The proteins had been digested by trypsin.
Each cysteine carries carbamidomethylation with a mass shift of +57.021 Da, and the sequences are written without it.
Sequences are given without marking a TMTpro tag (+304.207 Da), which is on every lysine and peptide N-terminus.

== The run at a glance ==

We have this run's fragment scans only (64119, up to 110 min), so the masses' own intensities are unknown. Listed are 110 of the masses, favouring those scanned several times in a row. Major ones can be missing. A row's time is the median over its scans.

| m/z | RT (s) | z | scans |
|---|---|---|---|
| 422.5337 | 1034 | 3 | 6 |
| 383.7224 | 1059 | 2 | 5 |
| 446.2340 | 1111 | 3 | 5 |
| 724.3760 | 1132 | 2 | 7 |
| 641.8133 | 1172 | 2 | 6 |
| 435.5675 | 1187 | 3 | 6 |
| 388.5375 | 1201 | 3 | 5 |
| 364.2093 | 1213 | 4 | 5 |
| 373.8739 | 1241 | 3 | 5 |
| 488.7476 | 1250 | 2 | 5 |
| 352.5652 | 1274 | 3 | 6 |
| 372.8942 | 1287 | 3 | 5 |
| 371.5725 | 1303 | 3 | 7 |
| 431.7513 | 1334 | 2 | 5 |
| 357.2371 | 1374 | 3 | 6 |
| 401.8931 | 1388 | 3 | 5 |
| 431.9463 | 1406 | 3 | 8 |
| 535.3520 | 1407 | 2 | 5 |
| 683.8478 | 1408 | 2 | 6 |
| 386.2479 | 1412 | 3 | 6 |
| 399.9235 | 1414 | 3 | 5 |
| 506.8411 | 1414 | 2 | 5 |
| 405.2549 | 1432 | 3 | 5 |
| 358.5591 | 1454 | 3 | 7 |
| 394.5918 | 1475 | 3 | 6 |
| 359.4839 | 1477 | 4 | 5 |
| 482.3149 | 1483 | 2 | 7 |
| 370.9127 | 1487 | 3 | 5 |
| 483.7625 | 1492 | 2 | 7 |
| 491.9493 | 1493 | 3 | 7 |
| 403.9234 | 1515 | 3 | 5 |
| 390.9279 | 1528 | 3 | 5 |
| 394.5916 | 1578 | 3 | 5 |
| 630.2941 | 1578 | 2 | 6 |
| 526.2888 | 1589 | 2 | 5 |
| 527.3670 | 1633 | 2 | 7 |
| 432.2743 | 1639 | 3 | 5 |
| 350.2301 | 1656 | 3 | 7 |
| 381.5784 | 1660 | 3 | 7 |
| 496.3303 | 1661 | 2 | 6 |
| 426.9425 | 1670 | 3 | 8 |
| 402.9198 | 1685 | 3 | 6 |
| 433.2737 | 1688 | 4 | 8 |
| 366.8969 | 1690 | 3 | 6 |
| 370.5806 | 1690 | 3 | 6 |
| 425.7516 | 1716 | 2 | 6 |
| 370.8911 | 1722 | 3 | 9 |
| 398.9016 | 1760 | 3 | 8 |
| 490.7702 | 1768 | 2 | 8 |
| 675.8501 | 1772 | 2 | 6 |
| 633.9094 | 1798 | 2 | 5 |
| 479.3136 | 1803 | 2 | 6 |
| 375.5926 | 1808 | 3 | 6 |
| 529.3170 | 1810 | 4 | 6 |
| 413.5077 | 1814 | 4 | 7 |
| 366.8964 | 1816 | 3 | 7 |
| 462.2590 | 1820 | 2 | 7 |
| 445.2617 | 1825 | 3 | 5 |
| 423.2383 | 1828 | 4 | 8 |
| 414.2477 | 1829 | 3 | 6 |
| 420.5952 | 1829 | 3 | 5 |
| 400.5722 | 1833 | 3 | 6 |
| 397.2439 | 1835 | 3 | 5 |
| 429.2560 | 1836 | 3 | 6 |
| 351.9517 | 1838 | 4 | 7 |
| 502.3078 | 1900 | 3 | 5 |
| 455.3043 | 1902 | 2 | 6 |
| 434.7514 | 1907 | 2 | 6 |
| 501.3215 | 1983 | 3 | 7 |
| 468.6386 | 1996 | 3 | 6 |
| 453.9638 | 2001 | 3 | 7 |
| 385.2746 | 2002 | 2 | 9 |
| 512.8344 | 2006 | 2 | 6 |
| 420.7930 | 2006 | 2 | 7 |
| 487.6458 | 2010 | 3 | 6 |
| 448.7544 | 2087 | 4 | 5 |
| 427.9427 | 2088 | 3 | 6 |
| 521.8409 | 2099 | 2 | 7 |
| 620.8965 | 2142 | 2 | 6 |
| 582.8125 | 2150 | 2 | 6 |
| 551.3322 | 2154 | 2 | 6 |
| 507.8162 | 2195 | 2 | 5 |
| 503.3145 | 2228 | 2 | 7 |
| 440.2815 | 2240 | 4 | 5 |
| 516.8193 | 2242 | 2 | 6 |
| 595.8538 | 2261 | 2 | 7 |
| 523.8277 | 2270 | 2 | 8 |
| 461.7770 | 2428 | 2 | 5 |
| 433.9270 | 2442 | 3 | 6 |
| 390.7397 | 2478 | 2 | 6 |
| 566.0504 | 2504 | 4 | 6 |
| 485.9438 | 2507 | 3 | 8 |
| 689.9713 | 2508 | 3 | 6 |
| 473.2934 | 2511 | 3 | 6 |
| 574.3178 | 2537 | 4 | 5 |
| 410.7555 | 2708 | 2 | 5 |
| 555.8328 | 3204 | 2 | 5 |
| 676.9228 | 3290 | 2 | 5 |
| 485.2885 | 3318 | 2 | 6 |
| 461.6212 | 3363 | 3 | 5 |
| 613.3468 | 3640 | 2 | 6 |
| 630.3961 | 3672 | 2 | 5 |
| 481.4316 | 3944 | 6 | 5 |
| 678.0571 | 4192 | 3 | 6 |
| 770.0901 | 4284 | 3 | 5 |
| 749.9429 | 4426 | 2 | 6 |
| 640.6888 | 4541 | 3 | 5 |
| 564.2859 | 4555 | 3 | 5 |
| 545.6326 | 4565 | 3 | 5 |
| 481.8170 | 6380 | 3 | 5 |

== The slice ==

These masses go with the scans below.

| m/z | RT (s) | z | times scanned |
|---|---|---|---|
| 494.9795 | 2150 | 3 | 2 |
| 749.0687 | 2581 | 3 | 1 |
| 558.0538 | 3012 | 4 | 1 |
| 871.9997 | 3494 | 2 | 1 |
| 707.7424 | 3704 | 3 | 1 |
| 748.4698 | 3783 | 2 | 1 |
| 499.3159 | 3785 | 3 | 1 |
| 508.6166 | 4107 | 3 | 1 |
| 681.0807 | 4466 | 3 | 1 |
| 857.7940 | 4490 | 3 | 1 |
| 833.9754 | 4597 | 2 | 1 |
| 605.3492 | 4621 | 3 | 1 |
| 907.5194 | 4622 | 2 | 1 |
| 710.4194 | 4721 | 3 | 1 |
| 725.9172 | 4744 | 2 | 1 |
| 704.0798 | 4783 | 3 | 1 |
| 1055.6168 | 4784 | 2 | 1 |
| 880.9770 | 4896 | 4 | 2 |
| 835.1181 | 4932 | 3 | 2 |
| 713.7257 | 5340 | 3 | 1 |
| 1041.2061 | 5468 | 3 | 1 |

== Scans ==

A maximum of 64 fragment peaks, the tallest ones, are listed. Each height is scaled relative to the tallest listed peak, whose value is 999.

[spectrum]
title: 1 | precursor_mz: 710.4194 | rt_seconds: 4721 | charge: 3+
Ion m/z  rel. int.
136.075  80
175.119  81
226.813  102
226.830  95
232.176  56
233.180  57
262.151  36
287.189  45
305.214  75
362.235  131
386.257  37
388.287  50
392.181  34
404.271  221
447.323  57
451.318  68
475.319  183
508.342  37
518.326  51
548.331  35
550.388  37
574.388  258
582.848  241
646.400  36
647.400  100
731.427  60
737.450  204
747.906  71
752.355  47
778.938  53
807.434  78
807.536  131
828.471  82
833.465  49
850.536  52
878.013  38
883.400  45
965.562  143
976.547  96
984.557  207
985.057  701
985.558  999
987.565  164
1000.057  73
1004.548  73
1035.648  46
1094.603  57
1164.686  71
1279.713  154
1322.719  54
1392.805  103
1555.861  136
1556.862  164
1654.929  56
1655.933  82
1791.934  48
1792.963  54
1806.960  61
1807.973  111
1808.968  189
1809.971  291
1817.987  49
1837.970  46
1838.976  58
First choice: GIVYIDEIDKISR
Confidence in the match: 99%
Assignments:
  175.119 y1
  262.151 y2
  807.536 y4
  404.271 y4 2+
  1035.648 y6
  518.326 y6 2+
  1164.686 y7
  582.848 y7 2+
  1279.713 y8
  1392.805 y9
  1555.861 y10
  1654.929 y11
  362.235 b1
  475.319 b2
  574.388 b3
  737.450 b4
  850.536 b5
  965.562 b6
  1094.603 b7
  1322.719 b9
  878.013 b10 2+
  447.323 a2
  392.181 YID internal
  136.075 Imm-Y
  305.214 tag ion
  1556.862 y10 iso1
  1655.933 y11 iso1

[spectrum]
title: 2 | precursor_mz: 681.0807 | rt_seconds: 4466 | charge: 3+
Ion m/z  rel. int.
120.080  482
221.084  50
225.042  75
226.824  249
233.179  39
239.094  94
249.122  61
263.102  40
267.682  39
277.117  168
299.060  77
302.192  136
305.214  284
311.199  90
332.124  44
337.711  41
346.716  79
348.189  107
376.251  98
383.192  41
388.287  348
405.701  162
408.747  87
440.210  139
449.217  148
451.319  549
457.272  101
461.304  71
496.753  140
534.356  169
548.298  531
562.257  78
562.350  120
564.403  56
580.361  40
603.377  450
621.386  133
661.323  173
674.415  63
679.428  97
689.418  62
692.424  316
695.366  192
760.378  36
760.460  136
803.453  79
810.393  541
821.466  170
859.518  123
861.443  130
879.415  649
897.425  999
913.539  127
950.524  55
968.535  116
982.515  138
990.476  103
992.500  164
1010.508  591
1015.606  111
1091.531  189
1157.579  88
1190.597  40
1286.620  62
First choice: IAEAAVVGIPHN[Deamidated]IK
Confidence in the match: 90%
Assignments:
  451.319 y1
  564.403 y2
  679.428 y3
  408.747 y4 2+
  913.539 y5
  457.272 y5 2+
  689.418 b4
  859.518 b6
  1015.606 b8
  305.214 tag ion

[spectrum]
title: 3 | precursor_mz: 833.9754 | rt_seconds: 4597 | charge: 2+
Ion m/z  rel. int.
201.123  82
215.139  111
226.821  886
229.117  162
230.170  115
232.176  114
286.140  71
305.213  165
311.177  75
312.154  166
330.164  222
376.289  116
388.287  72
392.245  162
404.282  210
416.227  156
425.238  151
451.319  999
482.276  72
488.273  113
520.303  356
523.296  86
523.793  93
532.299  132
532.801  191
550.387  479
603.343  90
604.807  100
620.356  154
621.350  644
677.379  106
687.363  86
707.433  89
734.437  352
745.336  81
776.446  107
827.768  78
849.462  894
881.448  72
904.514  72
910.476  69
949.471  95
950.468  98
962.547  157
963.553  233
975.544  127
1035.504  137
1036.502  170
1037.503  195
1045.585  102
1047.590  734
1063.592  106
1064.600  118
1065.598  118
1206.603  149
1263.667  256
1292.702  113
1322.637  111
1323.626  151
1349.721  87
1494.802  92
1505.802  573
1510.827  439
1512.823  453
First choice: VTDGVQALQYLR
Confidence in the match: 90%
Assignments:
  1047.590 y9
  1263.667 y11
  404.282 b1
  620.356 b3
  677.379 b4
  776.446 b5
  975.544 b7
  376.289 a1
  305.213 tag ion

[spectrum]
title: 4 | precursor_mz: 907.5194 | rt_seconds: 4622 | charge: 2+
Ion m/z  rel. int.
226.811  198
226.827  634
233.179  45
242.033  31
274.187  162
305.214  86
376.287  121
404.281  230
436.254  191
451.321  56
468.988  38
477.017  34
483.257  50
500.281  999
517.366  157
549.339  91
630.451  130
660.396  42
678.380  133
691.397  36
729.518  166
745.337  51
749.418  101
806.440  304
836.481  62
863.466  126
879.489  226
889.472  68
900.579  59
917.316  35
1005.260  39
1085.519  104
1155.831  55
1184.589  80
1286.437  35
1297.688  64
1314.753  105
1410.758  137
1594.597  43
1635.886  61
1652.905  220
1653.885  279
First choice: VILVGNLGQ[Deamidated]DPEVR
Confidence in the match: 90%
Assignments:
  274.187 y2
  500.281 y4
  1085.519 y10
  1184.589 y11
  1410.758 y13
  404.281 b1
  517.366 b2
  630.451 b3
  729.518 b4
  900.579 b6
  1314.753 b10
  483.257 y4-NH3
  376.287 a1
  305.214 tag ion

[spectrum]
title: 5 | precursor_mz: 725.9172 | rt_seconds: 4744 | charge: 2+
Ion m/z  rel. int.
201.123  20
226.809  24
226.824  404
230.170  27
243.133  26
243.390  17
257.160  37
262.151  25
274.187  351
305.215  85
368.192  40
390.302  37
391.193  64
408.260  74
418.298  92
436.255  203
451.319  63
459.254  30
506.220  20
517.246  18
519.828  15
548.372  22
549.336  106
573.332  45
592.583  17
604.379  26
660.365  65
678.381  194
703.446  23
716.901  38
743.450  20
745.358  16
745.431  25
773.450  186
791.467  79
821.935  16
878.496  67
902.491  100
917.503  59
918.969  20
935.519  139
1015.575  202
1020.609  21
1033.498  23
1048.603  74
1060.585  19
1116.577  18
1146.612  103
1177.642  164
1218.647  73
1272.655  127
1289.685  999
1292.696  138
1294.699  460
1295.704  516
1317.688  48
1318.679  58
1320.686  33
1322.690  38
First choice: MIELSGLEVR
Confidence in the match: 99%
Assignments:
  274.187 y2
  573.332 y5
  660.365 y6
  773.450 y7
  902.491 y8
  1015.575 y9
  436.255 b1
  549.336 b2
  678.381 b3
  791.467 b4
  878.496 b5
  935.519 b6
  1048.603 b7
  1177.642 b8
  257.160 y2-NH3
  917.503 b6-H2O
  408.260 a1
  1020.609 a7
  305.215 tag ion
Looks chimeric with: LWVLEDESR, charge 2, m/z 725.90; its peaks: y2 262.151, y3 391.193, y4 506.220, b2 604.379, b3 703.446, y8 1033.498

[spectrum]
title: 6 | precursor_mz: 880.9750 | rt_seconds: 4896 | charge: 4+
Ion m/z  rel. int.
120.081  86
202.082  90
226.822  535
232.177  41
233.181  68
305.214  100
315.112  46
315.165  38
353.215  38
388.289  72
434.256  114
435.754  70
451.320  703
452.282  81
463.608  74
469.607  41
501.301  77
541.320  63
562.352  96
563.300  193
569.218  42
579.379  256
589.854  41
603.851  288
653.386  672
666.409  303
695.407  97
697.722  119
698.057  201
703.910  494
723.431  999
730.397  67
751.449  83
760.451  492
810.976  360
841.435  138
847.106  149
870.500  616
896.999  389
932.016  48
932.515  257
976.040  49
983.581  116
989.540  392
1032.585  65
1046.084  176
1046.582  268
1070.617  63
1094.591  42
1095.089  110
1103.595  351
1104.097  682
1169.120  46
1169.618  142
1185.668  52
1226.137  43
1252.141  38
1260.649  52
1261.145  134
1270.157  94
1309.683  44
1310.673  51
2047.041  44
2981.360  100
First choice: EEPNKVTLTGDANLDMNSLFGSQK
Confidence in the match: 99%
Assignments:
  451.320 y1
  579.379 y2
  666.409 y3
  723.431 y4
  870.500 y5
  435.754 y5 2+
  983.581 y6
  1070.617 y7
  434.256 b1
  563.300 b2
  603.851 b5 2+
  653.386 b6 2+
  703.910 b7 2+
  760.451 b8 2+
  810.976 b9 2+
  896.999 b11 2+
  932.515 b12 2+
  989.540 b13 2+
  1046.084 b14 2+
  1103.595 b15 2+
  1169.120 b16 2+
  1226.137 b17 2+
  562.352 y2-NH3
  353.215 y4-H2O 2+
  751.449 b8-H2O 2+
  1094.591 b15-H2O 2+
  1095.089 b15-NH3 2+
  1260.649 b18-H2O 2+
  1261.145 b18-NH3 2+
  202.082 NS internal
  315.165 NSL internal
  120.081 Imm-F
  305.214 tag ion
  1046.582 b14 2+ iso1
  1104.097 b15 2+ iso1

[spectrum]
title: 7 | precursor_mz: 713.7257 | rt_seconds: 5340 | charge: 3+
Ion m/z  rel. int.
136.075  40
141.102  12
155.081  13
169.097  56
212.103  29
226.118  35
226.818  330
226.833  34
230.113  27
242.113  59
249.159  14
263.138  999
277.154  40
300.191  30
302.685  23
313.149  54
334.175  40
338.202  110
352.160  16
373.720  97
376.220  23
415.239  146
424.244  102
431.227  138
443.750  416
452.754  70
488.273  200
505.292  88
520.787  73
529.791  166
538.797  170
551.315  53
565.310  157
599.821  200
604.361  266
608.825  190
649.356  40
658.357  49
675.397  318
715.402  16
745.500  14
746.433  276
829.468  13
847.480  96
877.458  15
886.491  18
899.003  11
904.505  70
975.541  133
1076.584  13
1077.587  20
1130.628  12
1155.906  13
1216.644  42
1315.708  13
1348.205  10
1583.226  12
First choice: EAVAATGATASVIYVPAPF
Confidence in the match: 99%
Assignments:
  263.138 y2
  334.175 y3
  431.227 y4
  505.292 b2
  604.361 b3
  675.397 b4
  746.433 b5
  847.480 b6
  904.505 b7
  975.541 b8
  1076.584 b9
  829.468 b6-H2O
  886.491 b7-H2O
  1216.644 b11-H2O
  1315.708 b12-H2O
  141.102 PA-CO internal
  169.097 PA internal
  212.103 ATG-H2O internal
  230.113 ATG internal
  249.159 IY-CO internal
  277.154 IY internal
  300.191 SVI internal
  376.220 VIY internal
  136.075 Imm-Y

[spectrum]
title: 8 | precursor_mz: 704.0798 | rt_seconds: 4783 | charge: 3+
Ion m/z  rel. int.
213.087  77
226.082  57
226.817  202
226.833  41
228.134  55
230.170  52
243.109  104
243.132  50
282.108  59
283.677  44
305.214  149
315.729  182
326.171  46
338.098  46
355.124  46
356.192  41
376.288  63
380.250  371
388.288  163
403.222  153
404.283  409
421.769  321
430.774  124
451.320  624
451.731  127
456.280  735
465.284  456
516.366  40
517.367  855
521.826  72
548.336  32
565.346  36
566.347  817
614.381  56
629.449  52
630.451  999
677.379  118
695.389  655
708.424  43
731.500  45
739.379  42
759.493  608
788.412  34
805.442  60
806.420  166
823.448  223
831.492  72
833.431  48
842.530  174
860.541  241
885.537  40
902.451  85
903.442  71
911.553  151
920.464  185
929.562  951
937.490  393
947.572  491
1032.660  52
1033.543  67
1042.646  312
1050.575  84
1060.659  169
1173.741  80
First choice: VIIETSLLNQEDK
Confidence in the match: 99%
Assignments:
  451.320 y1
  566.347 y2
  283.677 y2 2+
  695.389 y3
  823.448 y4
  937.490 y5
  1050.575 y6
  404.283 b1
  517.367 b2
  630.451 b3
  759.493 b4
  860.541 b5
  947.572 b6
  1060.659 b7
  1173.741 b8
  548.336 y2-H2O
  677.379 y3-H2O
  805.442 y4-H2O
  806.420 y4-NH3
  403.222 y4-H2O 2+
  920.464 y5-NH3
  1033.543 y6-NH3
  842.530 b5-H2O
  929.562 b6-H2O
  1042.646 b7-H2O
  376.288 a1
  731.500 a4
  1032.660 a7
  228.134 LN internal
  243.109 NQ internal
  243.132 IE internal
  356.192 LNQ internal
  305.214 tag ion

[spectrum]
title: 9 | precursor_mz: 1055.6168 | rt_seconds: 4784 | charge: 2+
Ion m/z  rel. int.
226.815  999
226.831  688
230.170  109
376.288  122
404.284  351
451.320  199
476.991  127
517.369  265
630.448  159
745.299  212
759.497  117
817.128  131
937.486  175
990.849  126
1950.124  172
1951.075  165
The same neutral mass as scan 8, in a different charge state and at about the same time. Recurring here: that scan's b1, b2, b3, b4, y1 and y5.
First choice: VIIETSLLNQEDK
Confidence in the match: 99%
Assignments:
  451.320 y1
  937.486 y5
  404.284 b1
  517.369 b2
  630.448 b3
  759.497 b4
  376.288 a1

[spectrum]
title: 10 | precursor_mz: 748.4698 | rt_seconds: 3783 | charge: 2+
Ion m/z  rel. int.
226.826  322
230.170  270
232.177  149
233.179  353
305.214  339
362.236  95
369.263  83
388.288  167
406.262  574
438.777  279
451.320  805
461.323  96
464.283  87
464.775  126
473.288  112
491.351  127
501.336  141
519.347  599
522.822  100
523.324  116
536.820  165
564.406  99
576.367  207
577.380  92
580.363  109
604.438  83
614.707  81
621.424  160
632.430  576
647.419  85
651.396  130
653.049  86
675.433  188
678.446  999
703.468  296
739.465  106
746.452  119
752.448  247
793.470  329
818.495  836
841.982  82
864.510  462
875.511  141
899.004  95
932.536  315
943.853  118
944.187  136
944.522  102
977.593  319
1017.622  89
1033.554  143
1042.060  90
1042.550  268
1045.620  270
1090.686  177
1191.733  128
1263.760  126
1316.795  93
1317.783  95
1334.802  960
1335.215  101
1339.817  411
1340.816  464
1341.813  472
First choice: TIIADGGIK
Confidence in the match: 99%
Assignments:
  451.320 y1
  564.406 y2
  621.424 y3
  678.446 y4
  793.470 y5
  864.510 y6
  977.593 y7
  1090.686 y8
  406.262 b1
  519.347 b2
  632.430 b3
  703.468 b4
  818.495 b5
  875.511 b6
  932.536 b7
  1045.620 b8
  501.336 b2-H2O
  491.351 a2
  604.438 a3
  1017.622 a8
  739.465 prec-H2O 2+
  305.214 tag ion

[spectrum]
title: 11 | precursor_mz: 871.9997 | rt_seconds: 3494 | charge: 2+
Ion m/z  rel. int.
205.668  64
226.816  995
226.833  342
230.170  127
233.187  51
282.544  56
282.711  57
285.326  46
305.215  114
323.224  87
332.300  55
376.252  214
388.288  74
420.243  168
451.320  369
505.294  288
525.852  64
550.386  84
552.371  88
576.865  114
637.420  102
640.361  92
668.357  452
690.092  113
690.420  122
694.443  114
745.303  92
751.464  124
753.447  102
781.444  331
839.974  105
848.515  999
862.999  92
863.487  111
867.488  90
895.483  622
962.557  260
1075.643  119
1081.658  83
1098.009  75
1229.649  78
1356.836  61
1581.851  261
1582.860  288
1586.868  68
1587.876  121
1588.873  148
First choice: AEYLNPGGSVK
Confidence in the match: 99%
Assignments:
  451.320 y1
  550.386 y2
  637.420 y3
  694.443 y4
  751.464 y5
  848.515 y6
  962.557 y7
  1075.643 y8
  376.252 b1
  505.294 b2
  668.357 b3
  781.444 b4
  895.483 b5
  640.361 a3
  753.447 a4
  867.488 a5
  862.999 prec-H2O 2+
  863.487 prec-NH3 2+
  305.215 tag ion

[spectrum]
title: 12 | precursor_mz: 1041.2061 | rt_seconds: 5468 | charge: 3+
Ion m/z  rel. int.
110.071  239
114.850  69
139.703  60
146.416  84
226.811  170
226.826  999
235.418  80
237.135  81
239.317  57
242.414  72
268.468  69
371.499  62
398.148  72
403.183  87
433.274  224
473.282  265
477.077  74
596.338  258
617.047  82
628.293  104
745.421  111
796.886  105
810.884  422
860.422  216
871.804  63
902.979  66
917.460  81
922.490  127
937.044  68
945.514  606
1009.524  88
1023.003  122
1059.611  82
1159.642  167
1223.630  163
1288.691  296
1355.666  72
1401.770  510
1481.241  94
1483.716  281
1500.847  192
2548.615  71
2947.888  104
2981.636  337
First choice: QYPGATSVDMEHVIETIPFLDQAVR as its M+1 isotope
Confidence in the match: 99%
Assignments:
  473.282 y4
  945.514 y8
  1159.642 y10
  1288.691 y11
  1401.770 y12
  1500.847 y13
  433.274 b1
  596.338 b2
  922.490 b6
  1009.524 b7
  1223.630 b9
  1483.716 b11
  810.884 b12 2+
  860.422 b13 2+
  1023.003 b16-H2O 2+
  237.135 HV internal
  398.148 MEH internal
  403.183 TSVD internal
  110.071 Imm-H

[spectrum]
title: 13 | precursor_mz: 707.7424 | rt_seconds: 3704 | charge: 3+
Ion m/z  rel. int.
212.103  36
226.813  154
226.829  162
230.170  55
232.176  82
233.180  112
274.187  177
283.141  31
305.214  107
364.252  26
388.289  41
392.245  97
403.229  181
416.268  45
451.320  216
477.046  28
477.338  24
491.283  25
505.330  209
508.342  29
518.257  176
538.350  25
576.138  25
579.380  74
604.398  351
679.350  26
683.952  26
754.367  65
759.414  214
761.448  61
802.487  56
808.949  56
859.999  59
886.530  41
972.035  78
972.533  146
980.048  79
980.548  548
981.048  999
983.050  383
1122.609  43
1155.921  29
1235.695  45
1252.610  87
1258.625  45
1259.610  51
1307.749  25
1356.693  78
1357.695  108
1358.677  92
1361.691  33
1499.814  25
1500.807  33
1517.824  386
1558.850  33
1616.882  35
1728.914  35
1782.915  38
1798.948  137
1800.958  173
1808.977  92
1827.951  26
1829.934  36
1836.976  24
First choice: SIVPNALGKDDEVR
Confidence in the match: 99%
Assignments:
  274.187 y2
  403.229 y3
  518.257 y4
  1122.609 y7
  1235.695 y8
  1517.824 y11
  759.414 y11 2+
  1616.882 y12
  808.949 y12 2+
  392.245 b1
  505.330 b2
  604.398 b3
  886.530 b6
  802.487 b10 2+
  859.999 b11 2+
  1499.814 y11-H2O
  1500.807 y11-NH3
  364.252 a1
  477.338 a2
  283.141 PNA internal
  305.214 tag ion

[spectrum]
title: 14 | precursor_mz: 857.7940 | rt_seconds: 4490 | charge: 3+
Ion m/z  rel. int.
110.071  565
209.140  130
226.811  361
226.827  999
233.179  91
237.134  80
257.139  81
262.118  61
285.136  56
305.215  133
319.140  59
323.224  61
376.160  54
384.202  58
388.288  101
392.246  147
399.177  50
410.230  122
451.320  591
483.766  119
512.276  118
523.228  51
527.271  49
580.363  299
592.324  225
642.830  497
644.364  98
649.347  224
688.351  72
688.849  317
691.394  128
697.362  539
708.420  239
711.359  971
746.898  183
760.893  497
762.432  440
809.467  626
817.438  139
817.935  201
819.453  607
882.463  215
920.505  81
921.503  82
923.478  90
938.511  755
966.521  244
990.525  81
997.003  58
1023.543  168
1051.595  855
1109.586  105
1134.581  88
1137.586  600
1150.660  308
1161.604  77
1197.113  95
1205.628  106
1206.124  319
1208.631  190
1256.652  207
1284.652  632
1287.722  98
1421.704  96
First choice: SAEGLGFGNFHVIETQEK
Confidence in the match: 99%
Assignments:
  451.320 y1
  580.363 y2
  708.420 y3
  809.467 y4
  938.511 y5
  1051.595 y6
  1150.660 y7
  1287.722 y8
  644.364 y8 2+
  990.525 y15 2+
  392.246 b1
  592.324 b3
  649.347 b4
  762.432 b5
  819.453 b6
  966.521 b7
  1023.543 b8
  1137.586 b9
  1284.652 b10
  1421.704 b11
  711.359 b11 2+
  760.893 b12 2+
  817.438 b13 2+
  691.394 y3-NH3
  920.505 y5-H2O
  923.478 b15-H2O 2+
  1109.586 a9
  1256.652 a10
  209.140 HV-CO internal
  237.134 HV internal
  257.139 FH-CO internal
  262.118 NF internal
  285.136 FH internal
  319.140 FGN internal
  376.160 GFGN internal
  384.202 FHV internal
  399.177 NFH internal
  110.071 Imm-H
  305.215 tag ion
  817.935 b13 2+ iso1
  921.503 y5-H2O iso1

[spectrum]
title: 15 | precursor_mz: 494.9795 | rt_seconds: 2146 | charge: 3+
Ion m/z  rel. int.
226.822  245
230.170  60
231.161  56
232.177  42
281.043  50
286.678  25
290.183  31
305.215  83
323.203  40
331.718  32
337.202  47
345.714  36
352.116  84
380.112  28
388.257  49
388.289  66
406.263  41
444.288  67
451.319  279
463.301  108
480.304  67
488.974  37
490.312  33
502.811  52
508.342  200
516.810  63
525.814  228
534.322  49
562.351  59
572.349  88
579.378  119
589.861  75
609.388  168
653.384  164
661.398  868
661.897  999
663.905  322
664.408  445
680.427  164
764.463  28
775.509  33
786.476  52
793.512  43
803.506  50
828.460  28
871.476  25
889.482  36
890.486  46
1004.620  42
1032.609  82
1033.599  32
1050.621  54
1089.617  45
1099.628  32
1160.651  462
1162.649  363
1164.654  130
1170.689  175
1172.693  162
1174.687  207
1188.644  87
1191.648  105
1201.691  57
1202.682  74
First choice: RQTLTQK
Confidence in the match: 98%
Assignments:
  451.319 y1
  579.378 y2
  680.427 y3
  793.512 y4
  231.161 b1 2+
  345.714 b3 2+
  803.506 b4
  1032.609 b6
  516.810 b6 2+
  562.351 y2-NH3
  388.257 y4-H2O 2+
  502.811 y6-H2O 2+
  572.349 b2-NH3
  286.678 b2-NH3 2+
  337.202 b3-NH3 2+
  786.476 b4-NH3
  775.509 a4
  1004.620 a6
  488.974 prec-H2O 3+
  305.215 tag ion

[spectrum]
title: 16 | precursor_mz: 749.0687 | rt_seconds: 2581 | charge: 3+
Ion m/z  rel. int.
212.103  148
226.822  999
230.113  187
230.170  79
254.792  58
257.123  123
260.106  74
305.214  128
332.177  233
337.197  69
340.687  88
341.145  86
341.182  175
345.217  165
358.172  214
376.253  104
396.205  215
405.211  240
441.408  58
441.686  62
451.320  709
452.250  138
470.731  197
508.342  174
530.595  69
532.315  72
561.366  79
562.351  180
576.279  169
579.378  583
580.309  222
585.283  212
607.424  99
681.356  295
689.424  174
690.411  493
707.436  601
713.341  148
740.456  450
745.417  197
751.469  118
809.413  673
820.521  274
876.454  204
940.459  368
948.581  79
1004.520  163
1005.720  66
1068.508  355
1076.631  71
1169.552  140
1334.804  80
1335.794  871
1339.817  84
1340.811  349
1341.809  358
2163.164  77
First choice: M[Oxidation]QTQMQTQQIQQK
Confidence in the match: 99%
Assignments:
  451.320 y1
  579.378 y2
  707.436 y3
  820.521 y4
  948.581 y5
  1076.631 y6
  452.250 b1
  580.309 b2
  681.356 b3
  809.413 b4
  940.459 b5
  1068.508 b6
  1169.552 b7
  561.366 y2-H2O
  562.351 y2-NH3
  689.424 y3-H2O
  690.411 y3-NH3
  745.417 b4-CH4SO
  876.454 b5-CH4SO
  1004.520 b6-CH4SO
  358.172 QTQ internal
  305.214 tag ion

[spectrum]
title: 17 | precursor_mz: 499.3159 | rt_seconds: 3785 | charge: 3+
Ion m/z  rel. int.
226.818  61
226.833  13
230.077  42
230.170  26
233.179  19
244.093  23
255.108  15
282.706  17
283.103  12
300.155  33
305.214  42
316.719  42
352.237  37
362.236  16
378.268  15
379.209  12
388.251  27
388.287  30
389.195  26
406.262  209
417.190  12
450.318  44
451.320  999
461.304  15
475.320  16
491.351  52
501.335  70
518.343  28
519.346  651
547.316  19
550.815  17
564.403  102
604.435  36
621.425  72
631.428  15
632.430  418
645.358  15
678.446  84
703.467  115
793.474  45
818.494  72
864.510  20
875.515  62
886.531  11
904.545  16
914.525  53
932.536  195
Same neutral mass as scan 10, at another charge and at about the same time. Shared peaks include that scan's b6, b7, y1, y2, y3, y4, y5 and y6.
First choice: TIIADGGIK
Confidence in the match: 99%
Assignments:
  451.320 y1
  564.403 y2
  282.706 y2 2+
  621.425 y3
  678.446 y4
  793.474 y5
  864.510 y6
  406.262 b1
  519.346 b2
  632.430 b3
  703.467 b4
  818.494 b5
  875.515 b6
  932.536 b7
  501.335 b2-H2O
  914.525 b7-H2O
  378.268 a1
  491.351 a2
  604.435 a3
  904.545 a7
  230.077 DGG internal
  244.093 ADG internal
  300.155 IAD internal
  305.214 tag ion

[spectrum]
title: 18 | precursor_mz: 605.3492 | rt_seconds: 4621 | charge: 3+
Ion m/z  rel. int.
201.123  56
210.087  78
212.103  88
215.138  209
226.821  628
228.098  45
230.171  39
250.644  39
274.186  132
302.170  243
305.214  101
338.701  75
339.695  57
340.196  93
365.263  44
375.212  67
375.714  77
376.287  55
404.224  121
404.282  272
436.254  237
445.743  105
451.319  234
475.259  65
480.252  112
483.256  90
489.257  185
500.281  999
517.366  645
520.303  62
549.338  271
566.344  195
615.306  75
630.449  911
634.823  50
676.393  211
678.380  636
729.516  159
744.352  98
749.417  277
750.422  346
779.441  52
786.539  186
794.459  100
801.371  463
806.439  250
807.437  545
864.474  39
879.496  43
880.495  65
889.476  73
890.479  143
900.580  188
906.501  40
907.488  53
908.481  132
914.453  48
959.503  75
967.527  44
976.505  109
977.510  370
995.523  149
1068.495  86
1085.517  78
The same neutral mass as scan 4, at another charge and at about the same time. Recurring here: that scan's b1, b2, b3, b4, b6, y2, y4 and y10.
First choice: VILVGNLGQ[Deamidated]DPEVR
Confidence in the match: 99%
Assignments:
  274.186 y2
  500.281 y4
  250.644 y4 2+
  615.306 y5
  744.352 y6
  801.371 y7
  914.453 y8
  1085.517 y10
  404.282 b1
  517.366 b2
  630.449 b3
  729.516 b4
  786.539 b5
  900.580 b6
  483.256 y4-NH3
  1068.495 y10-NH3
  376.287 a1
  305.214 tag ion

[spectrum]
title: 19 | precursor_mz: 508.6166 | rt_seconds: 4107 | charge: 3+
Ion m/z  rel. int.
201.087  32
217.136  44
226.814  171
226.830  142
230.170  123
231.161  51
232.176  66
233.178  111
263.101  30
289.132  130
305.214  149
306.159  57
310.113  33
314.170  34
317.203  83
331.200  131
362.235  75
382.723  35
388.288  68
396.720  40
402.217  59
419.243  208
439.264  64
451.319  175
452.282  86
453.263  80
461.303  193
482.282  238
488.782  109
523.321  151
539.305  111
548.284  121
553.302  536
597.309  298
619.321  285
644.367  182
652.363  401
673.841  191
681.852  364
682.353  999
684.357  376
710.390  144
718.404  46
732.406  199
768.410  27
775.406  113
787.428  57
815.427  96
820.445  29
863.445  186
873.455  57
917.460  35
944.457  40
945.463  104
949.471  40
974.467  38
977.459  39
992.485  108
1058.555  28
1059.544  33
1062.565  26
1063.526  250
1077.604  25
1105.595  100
First choice: RAEMLAELMR
Confidence in the match: 99%
Assignments:
  306.159 y2
  419.243 y3
  548.284 y4
  619.321 y5
  732.406 y6
  863.445 y7
  992.485 y8
  1063.526 y9
  231.161 b1 2+
  331.200 b3 2+
  396.720 b4 2+
  453.263 b5 2+
  488.782 b6 2+
  1105.595 b7
  553.302 b7 2+
  289.132 y2-NH3
  402.217 y3-NH3
  644.367 b3-NH3
  775.406 b4-NH3
  1077.604 a7
  314.170 LAE internal
  305.214 tag ion
Looks chimeric with: FAEYLDGHIR, charge 3, m/z 508.94; its peaks: y4 482.282, b2 523.321, y5 597.309, b3 652.363, y6 710.390, b4 815.427, y7 873.455

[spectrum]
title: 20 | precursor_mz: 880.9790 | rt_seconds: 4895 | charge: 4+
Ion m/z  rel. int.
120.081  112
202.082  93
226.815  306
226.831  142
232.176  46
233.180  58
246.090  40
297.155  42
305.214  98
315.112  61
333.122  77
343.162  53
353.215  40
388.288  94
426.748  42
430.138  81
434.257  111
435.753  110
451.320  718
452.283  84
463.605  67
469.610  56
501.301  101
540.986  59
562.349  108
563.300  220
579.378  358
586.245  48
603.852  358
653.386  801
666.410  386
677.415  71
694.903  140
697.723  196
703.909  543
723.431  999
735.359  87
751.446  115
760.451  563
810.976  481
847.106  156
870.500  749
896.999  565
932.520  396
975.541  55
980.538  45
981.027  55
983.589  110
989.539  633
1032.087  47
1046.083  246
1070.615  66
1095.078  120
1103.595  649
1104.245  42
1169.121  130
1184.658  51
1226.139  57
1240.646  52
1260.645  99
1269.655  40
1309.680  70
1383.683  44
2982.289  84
Same precursor as scan 6 and at about the same time. The peaks in common include scan 6's y1, y2, y3, y4, y5, y5 2+, y6 and y7.
First choice: EEPNKVTLTGDANLDMNSLFGSQK
Confidence in the match: 90%
Assignments:
  451.320 y1
  579.378 y2
  666.410 y3
  723.431 y4
  870.500 y5
  435.753 y5 2+
  983.589 y6
  1070.615 y7
  1184.658 y8
  434.257 b1
  563.300 b2
  603.852 b5 2+
  653.386 b6 2+
  703.909 b7 2+
  760.451 b8 2+
  810.976 b9 2+
  896.999 b11 2+
  932.520 b12 2+
  989.539 b13 2+
  1046.083 b14 2+
  1103.595 b15 2+
  1169.121 b16 2+
  1226.139 b17 2+
  1269.655 b18 2+
  562.349 y2-NH3
  353.215 y4-H2O 2+
  426.748 y5-H2O 2+
  694.903 b7-H2O 2+
  751.446 b8-H2O 2+
  980.538 b13-H2O 2+
  981.027 b13-NH3 2+
  1095.078 b15-NH3 2+
  1260.645 b18-H2O 2+
  202.082 NS internal
  246.090 MN internal
  315.112 MNS-H2O internal
  333.122 MNS internal
  343.162 NLD internal
  120.081 Imm-F
  305.214 tag ion

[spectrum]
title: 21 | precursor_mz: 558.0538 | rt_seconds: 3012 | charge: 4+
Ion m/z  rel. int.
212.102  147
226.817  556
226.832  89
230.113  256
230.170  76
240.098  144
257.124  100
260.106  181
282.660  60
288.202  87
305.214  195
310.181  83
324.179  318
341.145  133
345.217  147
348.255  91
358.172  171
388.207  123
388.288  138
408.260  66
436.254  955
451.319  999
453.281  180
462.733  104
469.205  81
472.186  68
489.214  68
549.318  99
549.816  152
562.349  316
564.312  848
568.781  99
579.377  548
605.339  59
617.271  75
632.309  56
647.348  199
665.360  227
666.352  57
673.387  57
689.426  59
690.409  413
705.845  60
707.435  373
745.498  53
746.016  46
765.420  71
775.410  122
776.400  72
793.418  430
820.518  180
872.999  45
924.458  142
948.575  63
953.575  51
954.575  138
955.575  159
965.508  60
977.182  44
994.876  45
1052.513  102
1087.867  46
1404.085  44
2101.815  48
Compared with scan 16, this peptide measures about 16.00 Da lighter. The peaks in common include scan 16's y1, y2, y3, y4 and y5. Moved by the same mass: scan 16's b1 to 436.254, b2 to 564.312, b3 to 665.360, b4 to 793.418, b5 to 924.458.
First choice: MQTQMQTQQIQQK
Confidence in the match: 99%
Assignments:
  451.319 y1
  579.377 y2
  707.435 y3
  820.518 y4
  948.575 y5
  436.254 b1
  564.312 b2
  665.360 b3
  793.418 b4
  924.458 b5
  1052.513 b6
  562.349 y2-NH3
  689.426 y3-H2O
  690.409 y3-NH3
  647.348 b3-H2O
  775.410 b4-H2O
  408.260 a1
  765.420 a4
  212.102 QT-H2O internal
  230.113 QT internal
  257.124 QQ internal
  260.106 QM internal
  358.172 QTQ internal
  489.214 QTQM internal
  305.214 tag ion

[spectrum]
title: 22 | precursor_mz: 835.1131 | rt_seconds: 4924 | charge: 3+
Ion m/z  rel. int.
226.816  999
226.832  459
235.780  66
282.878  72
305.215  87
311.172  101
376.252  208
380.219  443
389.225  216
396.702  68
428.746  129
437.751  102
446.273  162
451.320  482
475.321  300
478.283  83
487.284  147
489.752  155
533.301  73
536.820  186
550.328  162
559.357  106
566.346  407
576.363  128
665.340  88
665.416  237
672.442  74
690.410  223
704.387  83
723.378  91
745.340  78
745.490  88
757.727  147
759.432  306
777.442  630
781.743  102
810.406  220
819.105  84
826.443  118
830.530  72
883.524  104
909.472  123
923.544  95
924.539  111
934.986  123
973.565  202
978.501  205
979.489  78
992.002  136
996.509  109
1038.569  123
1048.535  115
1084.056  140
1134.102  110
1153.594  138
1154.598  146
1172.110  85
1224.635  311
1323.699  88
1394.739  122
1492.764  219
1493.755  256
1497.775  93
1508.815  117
First choice: NNW[Trp->Kynurenin]SVSIAVADDGGHLLALSR
Confidence in the match: 90%
Assignments:
  446.273 y4
  559.357 y5
  672.442 y6
  923.544 y9
  1038.569 y10
  1153.594 y11
  1224.635 y12
  1323.699 y13
  1394.739 y14
  533.301 b2
  723.378 b3
  810.406 b4
  909.472 b5
  996.509 b6
  978.501 b6-H2O
  979.489 b6-NH3
  305.215 tag ion
  924.539 y9 iso1
  1154.598 y11 iso1

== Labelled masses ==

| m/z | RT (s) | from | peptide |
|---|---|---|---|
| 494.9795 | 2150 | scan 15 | RQTLTQK |
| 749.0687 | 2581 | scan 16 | M[Oxidation]QTQMQTQQIQQK |
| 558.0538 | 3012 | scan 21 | MQTQMQTQQIQQK |
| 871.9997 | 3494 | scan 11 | AEYLNPGGSVK |
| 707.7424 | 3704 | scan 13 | SIVPNALGKDDEVR |
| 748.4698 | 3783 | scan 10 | TIIADGGIK |
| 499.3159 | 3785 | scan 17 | TIIADGGIK |
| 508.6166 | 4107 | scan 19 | RAEMLAELMR |
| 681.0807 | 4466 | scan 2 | IAEAAVVGIPHN[Deamidated]IK |
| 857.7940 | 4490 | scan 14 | SAEGLGFGNFHVIETQEK |
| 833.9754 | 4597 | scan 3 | VTDGVQALQYLR |
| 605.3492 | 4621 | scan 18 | VILVGNLGQ[Deamidated]DPEVR |
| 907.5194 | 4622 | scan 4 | VILVGNLGQ[Deamidated]DPEVR |
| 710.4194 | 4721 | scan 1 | GIVYIDEIDKISR |
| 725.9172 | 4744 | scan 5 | MIELSGLEVR |
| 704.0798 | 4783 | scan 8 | VIIETSLLNQEDK |
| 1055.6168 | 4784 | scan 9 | VIIETSLLNQEDK |
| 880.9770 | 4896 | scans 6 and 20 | EEPNKVTLTGDANLDMNSLFGSQK |
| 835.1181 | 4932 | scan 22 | NNW[Trp->Kynurenin]SVSIAVADDGGHLLALSR |
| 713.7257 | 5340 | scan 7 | EAVAATGATASVIYVPAPF |
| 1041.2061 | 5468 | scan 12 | QYPGATSVDMEHVIETIPFLDQAVR as its M+1 isotope |